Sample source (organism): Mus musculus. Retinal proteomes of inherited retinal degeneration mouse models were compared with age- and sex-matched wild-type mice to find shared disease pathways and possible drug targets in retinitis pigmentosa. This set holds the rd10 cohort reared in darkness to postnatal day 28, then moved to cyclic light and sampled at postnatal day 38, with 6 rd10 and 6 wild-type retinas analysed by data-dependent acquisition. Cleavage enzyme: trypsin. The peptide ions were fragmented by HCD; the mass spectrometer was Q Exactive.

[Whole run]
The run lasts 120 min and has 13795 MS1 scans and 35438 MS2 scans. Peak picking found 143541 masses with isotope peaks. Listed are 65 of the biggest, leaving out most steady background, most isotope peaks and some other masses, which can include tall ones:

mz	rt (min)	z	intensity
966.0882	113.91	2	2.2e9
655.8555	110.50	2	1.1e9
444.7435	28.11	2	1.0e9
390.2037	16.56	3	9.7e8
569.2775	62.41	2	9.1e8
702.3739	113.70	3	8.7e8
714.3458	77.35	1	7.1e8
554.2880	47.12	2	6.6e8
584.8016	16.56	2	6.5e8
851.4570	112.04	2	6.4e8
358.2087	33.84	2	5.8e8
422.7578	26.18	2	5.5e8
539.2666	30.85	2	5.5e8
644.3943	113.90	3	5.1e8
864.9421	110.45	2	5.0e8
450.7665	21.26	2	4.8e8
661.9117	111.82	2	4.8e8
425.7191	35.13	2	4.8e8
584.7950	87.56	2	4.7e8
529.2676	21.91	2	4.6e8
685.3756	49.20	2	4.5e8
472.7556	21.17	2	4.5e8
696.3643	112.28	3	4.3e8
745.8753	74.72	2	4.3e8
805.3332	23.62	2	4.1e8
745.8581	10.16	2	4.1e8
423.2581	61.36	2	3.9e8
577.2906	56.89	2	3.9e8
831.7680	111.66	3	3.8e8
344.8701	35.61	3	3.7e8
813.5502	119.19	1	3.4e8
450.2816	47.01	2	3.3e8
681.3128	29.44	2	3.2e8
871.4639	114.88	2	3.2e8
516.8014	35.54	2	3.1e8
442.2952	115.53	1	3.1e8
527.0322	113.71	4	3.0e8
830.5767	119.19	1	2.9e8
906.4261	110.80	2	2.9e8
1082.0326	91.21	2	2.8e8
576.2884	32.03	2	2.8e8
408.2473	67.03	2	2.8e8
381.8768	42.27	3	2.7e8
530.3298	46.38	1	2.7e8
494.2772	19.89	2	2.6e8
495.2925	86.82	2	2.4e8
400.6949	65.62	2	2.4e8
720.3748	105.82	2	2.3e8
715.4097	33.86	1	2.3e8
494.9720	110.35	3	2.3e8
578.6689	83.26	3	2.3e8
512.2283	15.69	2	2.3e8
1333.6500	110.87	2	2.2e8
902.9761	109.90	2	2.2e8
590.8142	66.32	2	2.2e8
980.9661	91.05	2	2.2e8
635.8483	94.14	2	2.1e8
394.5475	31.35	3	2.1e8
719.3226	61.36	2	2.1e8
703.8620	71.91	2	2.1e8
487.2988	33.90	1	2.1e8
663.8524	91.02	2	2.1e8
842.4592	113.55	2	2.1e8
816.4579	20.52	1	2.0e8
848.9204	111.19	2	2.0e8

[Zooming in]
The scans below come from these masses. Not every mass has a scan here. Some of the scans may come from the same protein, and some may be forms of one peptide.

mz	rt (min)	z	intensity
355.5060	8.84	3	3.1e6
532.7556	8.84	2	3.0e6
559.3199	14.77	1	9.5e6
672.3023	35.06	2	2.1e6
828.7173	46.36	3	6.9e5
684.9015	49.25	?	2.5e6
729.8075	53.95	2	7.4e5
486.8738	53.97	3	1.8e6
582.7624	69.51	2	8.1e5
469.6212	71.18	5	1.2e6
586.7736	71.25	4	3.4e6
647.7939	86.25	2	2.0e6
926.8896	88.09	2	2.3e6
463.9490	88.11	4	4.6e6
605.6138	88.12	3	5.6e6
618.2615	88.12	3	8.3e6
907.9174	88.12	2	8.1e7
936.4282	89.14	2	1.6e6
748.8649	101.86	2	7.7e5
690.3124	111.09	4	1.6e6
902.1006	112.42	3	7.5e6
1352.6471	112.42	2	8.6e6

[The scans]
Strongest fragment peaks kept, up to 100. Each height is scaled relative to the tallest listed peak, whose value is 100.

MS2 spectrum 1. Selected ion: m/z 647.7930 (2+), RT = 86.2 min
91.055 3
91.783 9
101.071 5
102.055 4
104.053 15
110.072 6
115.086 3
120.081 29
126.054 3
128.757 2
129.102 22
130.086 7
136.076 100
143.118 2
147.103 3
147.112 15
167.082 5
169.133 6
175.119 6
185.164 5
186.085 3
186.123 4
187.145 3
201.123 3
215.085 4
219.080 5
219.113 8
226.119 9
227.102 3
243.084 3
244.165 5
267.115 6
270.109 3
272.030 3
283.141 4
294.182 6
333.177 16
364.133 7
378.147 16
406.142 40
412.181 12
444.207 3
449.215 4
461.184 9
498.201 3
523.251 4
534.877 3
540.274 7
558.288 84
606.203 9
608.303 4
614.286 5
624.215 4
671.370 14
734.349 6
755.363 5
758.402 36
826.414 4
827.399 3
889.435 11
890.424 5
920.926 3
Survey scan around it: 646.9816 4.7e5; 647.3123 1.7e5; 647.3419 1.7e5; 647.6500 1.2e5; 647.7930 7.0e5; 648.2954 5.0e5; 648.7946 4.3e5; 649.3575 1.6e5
Matches:
* (-17.03)-QMYMSLPQGEK, 0.99
Labelled peaks: 101.071: imm. Q; 102.055: imm. E; 104.053: imm. M; 129.102: y(1)-H2O+; 130.086: y(1)-NH3+; 136.076: imm. Y; 147.112: y(1)+; 186.085: internal-QG; 201.123: internal-SL; 215.085: a(2)+; 219.080: internal-MS; 226.119: internal-PQ; 283.141: internal-PQG; 333.177: y(3)+; 378.147: a(3)+; 406.142: b(3)+; 412.181: internal-PQGE; 444.207: y(4)-NH3+; 540.274: y(5)-H2O+; 558.288: y(5)+; 606.203: b(5)-H2O+; 624.215: b(5)+; 671.370: y(6)+; 758.402: y(7)+; 889.435: y(8)+

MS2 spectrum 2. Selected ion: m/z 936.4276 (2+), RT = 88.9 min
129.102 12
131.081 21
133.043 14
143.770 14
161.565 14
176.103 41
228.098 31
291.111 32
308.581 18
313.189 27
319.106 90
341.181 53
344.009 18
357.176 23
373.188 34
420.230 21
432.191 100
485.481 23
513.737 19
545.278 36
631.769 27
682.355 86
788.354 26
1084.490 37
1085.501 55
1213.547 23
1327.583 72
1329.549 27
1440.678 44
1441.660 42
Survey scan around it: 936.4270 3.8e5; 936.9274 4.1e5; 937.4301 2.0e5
Matches:
* (+57.02)-TC(+57.02)LLNETGDEPFQYK, 0.40
Labelled peaks: 129.102: y(1)-H2O+; 131.081: a(1)+; 133.043: imm. C(cam); 291.111: a(2)+; 319.106: b(2)+; 357.176: internal-LNE; 373.188: internal-PFQ; 432.191: b(3)+; 545.278: b(4)+; 682.355: y(5)+; 788.354: b(6)+; 1084.490: y(9)+; 1213.547: y(10)+; 1327.583: y(11)+; 1440.678: y(12)+

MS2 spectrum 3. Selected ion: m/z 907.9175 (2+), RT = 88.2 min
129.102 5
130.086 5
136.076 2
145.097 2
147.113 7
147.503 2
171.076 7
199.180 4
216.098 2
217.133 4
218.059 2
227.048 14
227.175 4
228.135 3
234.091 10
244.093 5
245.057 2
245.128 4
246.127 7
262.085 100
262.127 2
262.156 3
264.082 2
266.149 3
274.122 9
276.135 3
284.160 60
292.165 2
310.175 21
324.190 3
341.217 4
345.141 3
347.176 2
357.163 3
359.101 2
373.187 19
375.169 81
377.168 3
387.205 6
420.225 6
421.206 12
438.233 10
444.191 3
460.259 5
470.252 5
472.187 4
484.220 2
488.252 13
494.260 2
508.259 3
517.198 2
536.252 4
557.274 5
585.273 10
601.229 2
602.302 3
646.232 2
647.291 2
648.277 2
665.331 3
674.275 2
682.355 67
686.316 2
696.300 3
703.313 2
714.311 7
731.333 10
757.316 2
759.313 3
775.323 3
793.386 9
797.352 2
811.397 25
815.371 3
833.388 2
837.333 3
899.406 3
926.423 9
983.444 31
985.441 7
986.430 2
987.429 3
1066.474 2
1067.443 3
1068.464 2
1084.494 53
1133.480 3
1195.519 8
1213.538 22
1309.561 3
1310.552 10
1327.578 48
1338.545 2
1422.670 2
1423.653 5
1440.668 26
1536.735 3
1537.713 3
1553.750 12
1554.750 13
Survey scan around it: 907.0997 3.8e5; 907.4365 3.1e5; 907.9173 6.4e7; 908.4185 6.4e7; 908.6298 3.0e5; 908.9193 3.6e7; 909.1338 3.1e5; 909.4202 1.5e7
Matches:
* TC(+57.02)LLNETGDEPFQYK, 0.99
Labelled peaks: 129.102: y(1)-H2O+; 130.086: y(1)-NH3+; 136.076: imm. Y; 147.113: y(1)+; 199.180: internal-LL-CO; 216.098: internal-NE-CO; 217.133: internal-PF-CO; 227.175: internal-LL; 228.135: internal-LN; 234.091: a(2)+; 244.093: internal-NE; 245.128: internal-PF; 246.127: internal-C(+57.02)L-CO; 262.085: b(2)+; 274.122: internal-C(+57.02)L; 276.135: internal-FQ; 292.165: y(2)-H2O+; 310.175: y(2)+; 341.217: internal-LLN; 345.141: internal-NET; 347.176: a(3)+; 357.163: b(3)-H2O+; 373.187: internal-PFQ; 375.169: b(3)+; 387.205: internal-C(+57.02)LL; 420.225: y(3)-H2O+; 421.206: y(3)-NH3+; 438.233: y(3)+; 460.259: a(4)+; 488.252: b(4)+; 536.252: internal-PFQY; 585.273: b(5)-NH3+; 665.331: y(5)-NH3+; 682.355: y(5)+; 714.311: b(6)-NH3+; 731.333: b(6)+; 793.386: y(6)-H2O+; 811.397: y(6)+; 899.406: p-NH3++; 926.423: y(7)+; 983.444: y(8)+; 986.430: b(9)-H2O+; 1066.474: y(9)-H2O+; 1084.494: y(9)+; 1133.480: b(10)+; 1195.519: y(10)-H2O+; 1213.538: y(10)+; 1309.561: y(11)-H2O+; 1310.552: y(11)-NH3+; 1327.578: y(11)+; 1440.668: y(12)+; 1553.750: y(13)+; 1554.750: y(13)+ iso1

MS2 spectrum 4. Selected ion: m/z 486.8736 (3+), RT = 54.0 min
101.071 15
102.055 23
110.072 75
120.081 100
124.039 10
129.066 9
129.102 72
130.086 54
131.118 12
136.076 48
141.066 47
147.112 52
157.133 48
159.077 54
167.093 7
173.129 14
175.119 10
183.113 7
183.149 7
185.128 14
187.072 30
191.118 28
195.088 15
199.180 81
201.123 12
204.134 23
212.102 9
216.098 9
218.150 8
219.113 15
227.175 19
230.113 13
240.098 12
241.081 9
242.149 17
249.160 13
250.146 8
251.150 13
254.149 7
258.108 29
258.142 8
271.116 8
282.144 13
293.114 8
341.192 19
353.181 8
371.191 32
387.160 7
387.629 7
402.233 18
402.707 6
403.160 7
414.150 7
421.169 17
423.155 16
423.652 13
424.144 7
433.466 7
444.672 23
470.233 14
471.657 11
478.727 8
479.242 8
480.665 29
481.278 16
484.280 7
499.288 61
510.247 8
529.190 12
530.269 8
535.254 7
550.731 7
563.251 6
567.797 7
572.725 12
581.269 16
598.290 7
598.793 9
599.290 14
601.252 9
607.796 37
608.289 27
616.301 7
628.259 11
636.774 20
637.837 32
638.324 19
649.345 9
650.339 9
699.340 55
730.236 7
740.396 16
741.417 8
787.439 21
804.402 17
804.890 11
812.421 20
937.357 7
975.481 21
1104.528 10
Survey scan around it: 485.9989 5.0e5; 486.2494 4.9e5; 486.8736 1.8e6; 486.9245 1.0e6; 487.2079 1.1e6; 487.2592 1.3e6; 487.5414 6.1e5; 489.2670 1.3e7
Matches:
* GEATVSFDDPPSAK and a calcium ion in place of two protons (+37.947 Da), position not fixed by the fragments, 0.90
Labelled peaks: 102.055: imm. E; 120.081: imm. F; 129.102: y(1)-H2O+; 130.086: y(1)-NH3+; 147.112: y(1)+; 159.077: a(2)+; 187.072: b(2)+; 201.123: y(2)-NH3+; 218.150: y(2)+; 230.113: a(3)+; 240.098: b(3)-H2O+; 250.146: y(5)++; 258.108: b(3)+; 282.144: internal-PPS; 353.181: internal-PPSA; 402.233: y(4)+; 481.278: y(5)-H2O+; 499.288: y(5)+; 550.731: y(10)++; 601.252: y(11)++; 628.259: y(12)-NH3++; 636.774: y(12)++

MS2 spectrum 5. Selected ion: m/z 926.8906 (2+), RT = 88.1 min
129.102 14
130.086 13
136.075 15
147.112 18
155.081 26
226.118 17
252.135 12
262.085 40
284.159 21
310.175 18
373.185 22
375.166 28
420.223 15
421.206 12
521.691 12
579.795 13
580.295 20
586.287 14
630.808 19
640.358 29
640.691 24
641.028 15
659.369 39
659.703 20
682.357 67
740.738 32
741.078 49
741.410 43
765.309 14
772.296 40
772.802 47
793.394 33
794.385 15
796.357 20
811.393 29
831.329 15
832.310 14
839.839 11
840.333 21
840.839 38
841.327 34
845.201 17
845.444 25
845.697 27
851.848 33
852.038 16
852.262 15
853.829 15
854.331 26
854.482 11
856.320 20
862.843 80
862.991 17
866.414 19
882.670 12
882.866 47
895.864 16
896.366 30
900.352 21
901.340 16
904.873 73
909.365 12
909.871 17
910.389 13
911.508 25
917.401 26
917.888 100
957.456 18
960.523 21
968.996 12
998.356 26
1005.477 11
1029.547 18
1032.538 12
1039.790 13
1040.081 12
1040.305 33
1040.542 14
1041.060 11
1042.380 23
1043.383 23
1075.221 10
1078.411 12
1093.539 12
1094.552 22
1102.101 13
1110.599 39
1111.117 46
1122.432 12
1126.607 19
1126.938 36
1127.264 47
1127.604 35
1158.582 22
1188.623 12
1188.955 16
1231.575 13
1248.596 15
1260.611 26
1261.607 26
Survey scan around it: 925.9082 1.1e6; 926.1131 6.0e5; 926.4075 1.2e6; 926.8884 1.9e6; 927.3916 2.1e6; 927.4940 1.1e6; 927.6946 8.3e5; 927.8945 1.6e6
Relative to scan 3, this peptide measures about 37.95 Da heavier. Recurring here: scan 3's b(2)+, b(3)+, y(1)+, y(2)+, y(5)+ and y(6)+. Moved by the same mass: scan 3's y(9)+ to 1122.432.
Matches:
* TC(+57.02)LLNETGDEPFQYK, carrying a calcium ion in place of two protons (+37.947 Da) at an undetermined site, 0.90
Labelled peaks: 129.102: y(1)-H2O+; 130.086: y(1)-NH3+; 136.075: imm. Y; 147.112: y(1)+; 262.085: b(2)+; 310.175: y(2)+; 375.166: b(3)+; 420.223: y(3)-H2O+; 421.206: y(3)-NH3+; 682.357: y(5)+; 793.394: y(6)-H2O+; 796.357: y(13)++; 811.393: y(6)+; 917.888: p-H2O++; 1042.380: b(9)+; 1043.383: b(9)+ iso1; 1122.432: y(9)+

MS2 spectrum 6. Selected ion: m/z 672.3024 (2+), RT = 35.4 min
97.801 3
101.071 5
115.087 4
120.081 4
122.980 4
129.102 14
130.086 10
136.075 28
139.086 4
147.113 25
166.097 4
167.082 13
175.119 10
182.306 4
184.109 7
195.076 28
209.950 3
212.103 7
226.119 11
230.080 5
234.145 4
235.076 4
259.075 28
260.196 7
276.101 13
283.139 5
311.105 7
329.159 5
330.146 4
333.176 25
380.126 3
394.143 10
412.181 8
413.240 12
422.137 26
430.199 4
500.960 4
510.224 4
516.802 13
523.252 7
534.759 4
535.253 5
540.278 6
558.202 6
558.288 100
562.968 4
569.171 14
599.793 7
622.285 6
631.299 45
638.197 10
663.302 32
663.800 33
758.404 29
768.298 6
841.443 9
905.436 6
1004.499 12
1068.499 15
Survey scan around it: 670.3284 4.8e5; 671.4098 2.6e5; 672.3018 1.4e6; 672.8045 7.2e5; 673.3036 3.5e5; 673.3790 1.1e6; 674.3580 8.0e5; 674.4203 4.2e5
Against scan 1, this peptide measures about 49.02 Da heavier. Shared peaks include that scan's y(1)+, y(3)+, y(5)+ and y(7)+.
Matches:
* QM(+15.99)YM(+15.99)SLPQGEK, 0.99
Labelled peaks: 101.071: a(1)+; 129.102: y(1)-H2O+; 130.086: y(1)-NH3+; 136.075: imm. Y; 147.113: y(1)+; 212.103: b(2)-CH4SO+; 226.119: internal-PQ; 235.076: internal-M(+15.99)S; 259.075: b(2)-NH3+; 276.101: b(2)+; 283.139: internal-PQG; 311.105: internal-M(+15.99)Y; 333.176: y(3)+; 412.181: internal-PQGE; 422.137: b(3)-NH3+; 534.759: y(9)++; 540.278: y(5)-H2O+; 558.288: y(5)+; 569.171: b(4)-NH3+; 663.302: p-H2O++; 663.800: p-H2O++ iso1; 758.404: y(7)+; 768.298: b(6)-H2O+; 841.443: y(8)-CH4SO+; 905.436: y(8)+; 1004.499: y(9)-CH4SO+; 1068.499: y(9)+

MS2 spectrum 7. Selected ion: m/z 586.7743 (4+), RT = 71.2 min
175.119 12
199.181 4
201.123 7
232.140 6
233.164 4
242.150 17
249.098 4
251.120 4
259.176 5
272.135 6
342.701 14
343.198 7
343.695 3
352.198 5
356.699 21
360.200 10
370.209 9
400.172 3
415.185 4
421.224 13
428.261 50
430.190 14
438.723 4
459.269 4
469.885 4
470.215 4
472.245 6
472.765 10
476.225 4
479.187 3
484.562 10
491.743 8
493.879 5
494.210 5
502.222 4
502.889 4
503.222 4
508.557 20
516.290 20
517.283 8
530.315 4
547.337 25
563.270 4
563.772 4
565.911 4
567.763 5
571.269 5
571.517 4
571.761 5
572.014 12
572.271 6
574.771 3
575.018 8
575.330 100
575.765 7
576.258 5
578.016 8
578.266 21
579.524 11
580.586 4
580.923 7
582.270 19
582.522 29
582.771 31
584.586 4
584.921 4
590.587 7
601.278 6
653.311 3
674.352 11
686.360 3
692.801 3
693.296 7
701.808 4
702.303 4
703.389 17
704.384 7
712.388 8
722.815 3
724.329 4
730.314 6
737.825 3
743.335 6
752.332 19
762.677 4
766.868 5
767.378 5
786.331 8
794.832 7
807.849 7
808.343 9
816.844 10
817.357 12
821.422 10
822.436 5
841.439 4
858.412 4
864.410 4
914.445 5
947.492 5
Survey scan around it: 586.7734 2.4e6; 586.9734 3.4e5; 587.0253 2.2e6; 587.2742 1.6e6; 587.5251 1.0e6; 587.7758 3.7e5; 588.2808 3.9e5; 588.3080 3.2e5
Matches:
* RLTGFHETSNINDFSAGVANR with a calcium ion in place of two protons (+37.947 Da); the site is not settled, 0.90
Labelled peaks: 175.119: y(1)+; 272.135: y(2)-NH3+; 356.699: b(6)++; 360.200: y(3)+; 421.224: b(7)++; 428.261: b(4)+; 459.269: y(4)+; 479.187: y(9)-NH3++; 508.557: b(13)+++; 516.290: y(5)+; 547.337: a(5)+; 563.270: b(10)-H2O++; 563.772: b(10)-NH3++; 572.271: b(10)++; 575.330: b(5)+; 582.270: p-H2O++++; 582.522: p-NH3++++; 582.771: p-NH3++++ iso1; 590.587: y(16)+++; 601.278: y(11)++; 674.352: y(7)+; 692.801: y(13)-H2O++; 693.296: y(13)-NH3++; 701.808: y(13)++; 702.303: y(13)++ iso1; 712.388: b(6)+; 743.335: y(14)-H2O++; 752.332: y(14)++; 807.849: y(15)-H2O++; 808.343: y(15)-NH3++; 816.844: y(15)++; 821.422: y(8)+; 841.439: b(7)+

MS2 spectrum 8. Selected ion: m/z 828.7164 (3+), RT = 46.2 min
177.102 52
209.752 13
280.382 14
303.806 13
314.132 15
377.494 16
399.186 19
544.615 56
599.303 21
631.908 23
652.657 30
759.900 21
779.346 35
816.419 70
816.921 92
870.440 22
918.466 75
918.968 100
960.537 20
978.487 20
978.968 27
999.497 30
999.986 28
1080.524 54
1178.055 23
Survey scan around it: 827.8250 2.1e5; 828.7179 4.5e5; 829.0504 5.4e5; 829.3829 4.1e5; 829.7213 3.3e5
Matches:
* NWMFSN(+0.98)AKSPPHC(+57.02)ELMAGHLR, 0.20
* N(+0.98)WMFSNAKSPPHC(+57.02)ELMAGHLR, 0.20
Labelled peaks (first sequence): 816.921: y(14)++

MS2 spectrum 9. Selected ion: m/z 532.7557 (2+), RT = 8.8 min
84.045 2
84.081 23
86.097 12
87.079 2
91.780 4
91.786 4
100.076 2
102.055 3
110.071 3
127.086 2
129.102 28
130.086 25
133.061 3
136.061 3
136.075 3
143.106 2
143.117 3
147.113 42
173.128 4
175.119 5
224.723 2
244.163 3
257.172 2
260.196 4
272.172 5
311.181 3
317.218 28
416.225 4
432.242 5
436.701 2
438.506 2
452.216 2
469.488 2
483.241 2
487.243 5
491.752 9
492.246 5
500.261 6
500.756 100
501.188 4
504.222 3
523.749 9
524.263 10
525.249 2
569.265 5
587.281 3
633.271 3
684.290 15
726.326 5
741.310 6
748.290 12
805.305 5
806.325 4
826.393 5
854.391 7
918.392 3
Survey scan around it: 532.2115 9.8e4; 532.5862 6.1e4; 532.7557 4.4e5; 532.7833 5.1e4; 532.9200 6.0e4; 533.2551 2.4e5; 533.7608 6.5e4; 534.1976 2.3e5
Matches:
* AM(+15.99)REEN(+0.98)GLK, 0.99
Labelled peaks: 84.045: imm. E-H2O; 84.081: imm. K-NH3; 86.097: imm. L/I; 102.055: imm. E; 129.102: y(1)-H2O+; 130.086: y(1)-NH3+; 147.113: y(1)+; 260.196: y(2)+; 311.181: b(3)-CH4SO+; 317.218: y(3)+; 432.242: y(4)+; 500.756: p-CH4SO++; 504.222: b(4)+; 523.749: p-H2O++; 569.265: b(5)-CH4SO+; 633.271: b(5)+; 684.290: b(6)-CH4SO+; 741.310: b(7)-CH4SO+; 748.290: b(6)+; 805.305: b(7)+; 854.391: b(8)-CH4SO+; 918.392: b(8)+

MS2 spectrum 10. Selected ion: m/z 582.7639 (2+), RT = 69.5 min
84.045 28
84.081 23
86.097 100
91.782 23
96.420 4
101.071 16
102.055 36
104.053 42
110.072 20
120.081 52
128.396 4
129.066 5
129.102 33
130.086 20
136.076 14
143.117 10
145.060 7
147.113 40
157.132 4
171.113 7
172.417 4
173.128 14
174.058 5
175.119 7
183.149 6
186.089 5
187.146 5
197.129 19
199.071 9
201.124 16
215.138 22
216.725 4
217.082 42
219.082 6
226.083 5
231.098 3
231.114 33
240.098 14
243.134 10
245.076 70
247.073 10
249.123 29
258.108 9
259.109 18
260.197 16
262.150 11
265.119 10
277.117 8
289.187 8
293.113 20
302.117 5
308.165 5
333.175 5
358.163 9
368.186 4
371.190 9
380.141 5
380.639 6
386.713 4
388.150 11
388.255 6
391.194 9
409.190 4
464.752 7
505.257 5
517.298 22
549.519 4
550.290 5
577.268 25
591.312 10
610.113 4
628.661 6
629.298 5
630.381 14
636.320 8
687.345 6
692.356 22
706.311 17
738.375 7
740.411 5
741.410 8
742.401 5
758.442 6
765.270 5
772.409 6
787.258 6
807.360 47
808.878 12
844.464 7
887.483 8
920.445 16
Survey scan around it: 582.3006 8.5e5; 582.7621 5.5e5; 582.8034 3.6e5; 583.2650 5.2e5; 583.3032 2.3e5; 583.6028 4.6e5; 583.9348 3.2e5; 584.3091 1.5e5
Matches:
* DEITEWESR, 0.99
Labelled peaks: 84.045: imm. E-H2O; 86.097: imm. L/I; 102.055: imm. E; 175.119: y(1)+; 217.082: a(2)+; 245.076: b(2)+; 262.150: y(2)+; 358.163: b(3)+; 391.194: y(3)+; 577.268: y(4)+; 706.311: y(5)+; 807.360: y(6)+; 920.445: y(7)+

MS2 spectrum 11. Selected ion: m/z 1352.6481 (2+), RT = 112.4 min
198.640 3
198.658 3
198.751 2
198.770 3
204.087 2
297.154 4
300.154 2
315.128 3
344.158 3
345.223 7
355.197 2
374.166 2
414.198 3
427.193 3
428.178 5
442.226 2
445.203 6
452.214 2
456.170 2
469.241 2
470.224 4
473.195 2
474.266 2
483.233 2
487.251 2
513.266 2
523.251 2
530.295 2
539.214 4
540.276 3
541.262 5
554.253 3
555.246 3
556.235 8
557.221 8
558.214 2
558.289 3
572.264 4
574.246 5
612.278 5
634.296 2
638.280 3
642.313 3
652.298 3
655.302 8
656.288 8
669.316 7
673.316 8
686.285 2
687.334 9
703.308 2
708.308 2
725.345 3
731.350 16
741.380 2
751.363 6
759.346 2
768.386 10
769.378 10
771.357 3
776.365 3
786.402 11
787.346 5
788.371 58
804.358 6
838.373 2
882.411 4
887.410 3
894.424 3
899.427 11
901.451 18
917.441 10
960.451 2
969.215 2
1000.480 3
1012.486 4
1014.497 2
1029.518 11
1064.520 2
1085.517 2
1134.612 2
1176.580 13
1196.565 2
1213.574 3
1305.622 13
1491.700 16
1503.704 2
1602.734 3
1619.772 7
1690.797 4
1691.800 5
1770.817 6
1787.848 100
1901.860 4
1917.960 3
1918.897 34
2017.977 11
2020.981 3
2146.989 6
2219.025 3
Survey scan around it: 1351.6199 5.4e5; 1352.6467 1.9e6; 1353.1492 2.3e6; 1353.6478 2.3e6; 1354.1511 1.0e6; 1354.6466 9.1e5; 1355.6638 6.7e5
Matches:
* ITGTNAEVMPAQWEFQIGPC(+57.02)EGIR, 0.99
Labelled peaks: 297.154: internal-PAQ; 300.154: internal-AEV; 315.128: internal-NAE; 344.158: internal-GTNA; 345.223: y(3)+; 355.197: b(4)-H2O+; 374.166: internal-TGTN; 414.198: internal-NAEV; 469.241: b(5)-H2O+; 470.224: b(5)-NH3+; 474.266: y(4)+; 483.233: internal-PAQW; 487.251: b(5)+; 530.295: a(6)+; 540.276: b(6)-H2O+; 541.262: b(6)-NH3+; 558.289: b(6)+; 612.278: internal-PAQWE; 634.296: y(5)+; 669.316: b(7)-H2O+; 687.334: b(7)+; 731.350: y(6)+; 759.346: internal-PAQWEF; 768.386: b(8)-H2O+; 769.378: b(8)-NH3+; 771.357: y(7)-NH3+; 786.402: b(8)+; 788.371: y(7)+; 894.424: y(15)++; 899.427: b(9)-H2O+; 901.451: y(8)+; 917.441: b(9)+; 1000.480: y(17)-H2O++; 1012.486: y(9)-NH3+; 1014.497: b(10)+; 1029.518: y(9)+; 1085.517: b(11)+; 1176.580: y(10)+; 1196.565: b(12)-NH3+; 1213.574: b(12)+; 1305.622: y(11)+; 1491.700: y(12)+; 1602.734: y(13)-NH3+; 1619.772: y(13)+; 1690.797: y(14)+; 1691.800: y(14)+ iso1; 1770.817: y(15)-NH3+; 1787.848: y(15)+; 1901.860: y(16)-NH3+; 1918.897: y(16)+; 2017.977: y(17)+; 2146.989: y(18)+

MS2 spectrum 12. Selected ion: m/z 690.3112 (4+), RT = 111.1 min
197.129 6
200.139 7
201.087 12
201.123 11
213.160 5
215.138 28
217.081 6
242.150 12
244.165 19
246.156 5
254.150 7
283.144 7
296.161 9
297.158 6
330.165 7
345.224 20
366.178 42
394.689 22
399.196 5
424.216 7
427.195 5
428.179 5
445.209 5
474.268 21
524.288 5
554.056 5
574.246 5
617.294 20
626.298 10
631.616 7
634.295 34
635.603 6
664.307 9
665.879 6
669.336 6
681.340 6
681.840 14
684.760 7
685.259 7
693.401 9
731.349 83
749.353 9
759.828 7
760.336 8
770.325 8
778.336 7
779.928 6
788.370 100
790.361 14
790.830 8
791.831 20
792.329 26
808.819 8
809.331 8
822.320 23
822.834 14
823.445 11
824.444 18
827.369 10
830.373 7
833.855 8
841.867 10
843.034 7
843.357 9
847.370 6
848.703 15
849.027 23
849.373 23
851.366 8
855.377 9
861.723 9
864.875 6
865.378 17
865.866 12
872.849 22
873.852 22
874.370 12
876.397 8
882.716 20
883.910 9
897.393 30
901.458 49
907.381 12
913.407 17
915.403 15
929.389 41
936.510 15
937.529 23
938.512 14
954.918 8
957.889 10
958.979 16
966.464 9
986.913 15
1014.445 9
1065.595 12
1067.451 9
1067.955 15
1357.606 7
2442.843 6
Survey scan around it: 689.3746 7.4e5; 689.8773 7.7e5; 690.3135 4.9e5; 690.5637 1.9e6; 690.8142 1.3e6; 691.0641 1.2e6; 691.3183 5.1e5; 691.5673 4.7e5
Matches:
* ITGTNAEVM(+15.99)PAQWEFQIGPC(+57.02)EGIR + a calcium ion in place of two protons (+37.947 Da) (site open), 0.40
Labelled peaks: 197.129: b(2)-H2O+; 215.138: b(2)+; 244.165: a(3)+; 254.150: b(3)-H2O+; 297.158: internal-PAQ; 345.224: y(3)+; 366.178: y(6)++; 394.689: y(7)++; 474.268: y(4)+; 634.295: y(5)+; 731.349: y(6)+; 788.370: y(7)+; 864.875: y(14)++; 901.458: y(8)+; 913.407: y(15)++; 954.918: y(16)-CH4SO++; 986.913: y(16)++

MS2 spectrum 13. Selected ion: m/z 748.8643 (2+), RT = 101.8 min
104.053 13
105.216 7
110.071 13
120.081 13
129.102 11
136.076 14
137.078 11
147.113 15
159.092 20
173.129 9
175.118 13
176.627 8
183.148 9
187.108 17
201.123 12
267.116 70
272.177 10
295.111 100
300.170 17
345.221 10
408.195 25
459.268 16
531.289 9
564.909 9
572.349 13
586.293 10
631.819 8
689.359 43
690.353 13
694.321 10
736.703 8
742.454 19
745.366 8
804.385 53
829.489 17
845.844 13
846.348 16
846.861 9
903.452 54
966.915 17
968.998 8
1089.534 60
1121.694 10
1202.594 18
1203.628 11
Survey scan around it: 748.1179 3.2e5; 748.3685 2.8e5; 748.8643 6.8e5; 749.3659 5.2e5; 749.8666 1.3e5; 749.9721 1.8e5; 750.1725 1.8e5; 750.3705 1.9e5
Matches:
* MYIWVDGTGEGLR, 0.99
Labelled peaks: 104.053: imm. M; 136.076: imm. Y; 159.092: imm. W; 175.118: y(1)+; 267.116: a(2)+; 272.177: internal-IW-CO; 295.111: b(2)+; 300.170: internal-IW; 345.221: y(3)+; 408.195: b(3)+; 531.289: y(5)+; 689.359: y(7)+; 804.385: y(8)+; 903.452: y(9)+; 1089.534: y(10)+

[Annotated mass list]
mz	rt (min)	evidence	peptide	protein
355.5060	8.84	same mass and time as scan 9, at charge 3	AM(+15.99)REEN(+0.98)GLK	Glul
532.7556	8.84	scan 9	AM(+15.99)REEN(+0.98)GLK	Glul
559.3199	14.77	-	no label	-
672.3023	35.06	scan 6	QM(+15.99)YM(+15.99)SLPQGEK	Glul
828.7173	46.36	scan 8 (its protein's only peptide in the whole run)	NWMFSN(+0.98)AKSPPHC(+57.02)ELMAGHLR (only a guess)	Cherp, if the peptide is right (rests on one peptide)
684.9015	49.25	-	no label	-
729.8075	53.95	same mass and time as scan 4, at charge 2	GEATVSFDDPPSAK and a calcium ion in place of two protons (+37.947 Da), position not fixed by the fragments	Fus
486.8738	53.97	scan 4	GEATVSFDDPPSAK plus a calcium ion in place of two protons (+37.947 Da), site not determined	Fus
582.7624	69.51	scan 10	DEITEWESR	Snx1
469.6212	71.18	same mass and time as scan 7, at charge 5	RLTGFHETSNINDFSAGVANR with a calcium ion in place of two protons (+37.947 Da); the site is not settled	Glul
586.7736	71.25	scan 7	RLTGFHETSNINDFSAGVANR with a calcium ion in place of two protons (+37.947 Da); the site is not settled	Glul
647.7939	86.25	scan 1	(-17.03)-QMYMSLPQGEK	Glul
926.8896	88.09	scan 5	TC(+57.02)LLNETGDEPFQYK with a calcium ion in place of two protons (+37.947 Da); the site is not settled	Glul
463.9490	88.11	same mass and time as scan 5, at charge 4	TC(+57.02)LLNETGDEPFQYK with a calcium ion in place of two protons (+37.947 Da); the site is not settled	Glul
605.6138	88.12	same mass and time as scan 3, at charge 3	TC(+57.02)LLNETGDEPFQYK	Glul
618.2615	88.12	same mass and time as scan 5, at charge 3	TC(+57.02)LLNETGDEPFQYK + a calcium ion in place of two protons (+37.947 Da) (site open)	Glul
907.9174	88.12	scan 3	TC(+57.02)LLNETGDEPFQYK	Glul
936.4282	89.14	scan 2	(+57.02)-TC(+57.02)LLNETGDEPFQYK (only a guess)	Glul, if the peptide is right
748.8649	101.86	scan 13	MYIWVDGTGEGLR	Glul
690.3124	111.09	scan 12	ITGTNAEVM(+15.99)PAQWEFQIGPC(+57.02)EGIR with a calcium ion in place of two protons (+37.947 Da) (unlocalised) (only a guess)	Glul, if the peptide is right
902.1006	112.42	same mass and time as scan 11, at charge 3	ITGTNAEVMPAQWEFQIGPC(+57.02)EGIR	Glul
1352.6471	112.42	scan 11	ITGTNAEVMPAQWEFQIGPC(+57.02)EGIR	Glul

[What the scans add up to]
- Scans 1, 3, 5, 6, 7, 9, 11 and 13: 6 peptides of Glutamine synthetase (Glul, P15105). These scans cover residues 15-25, 29-41, 190-213, 260-268, 299-319 and 358-372 of its 373 residues. Scans 2 and 12 may belong here too.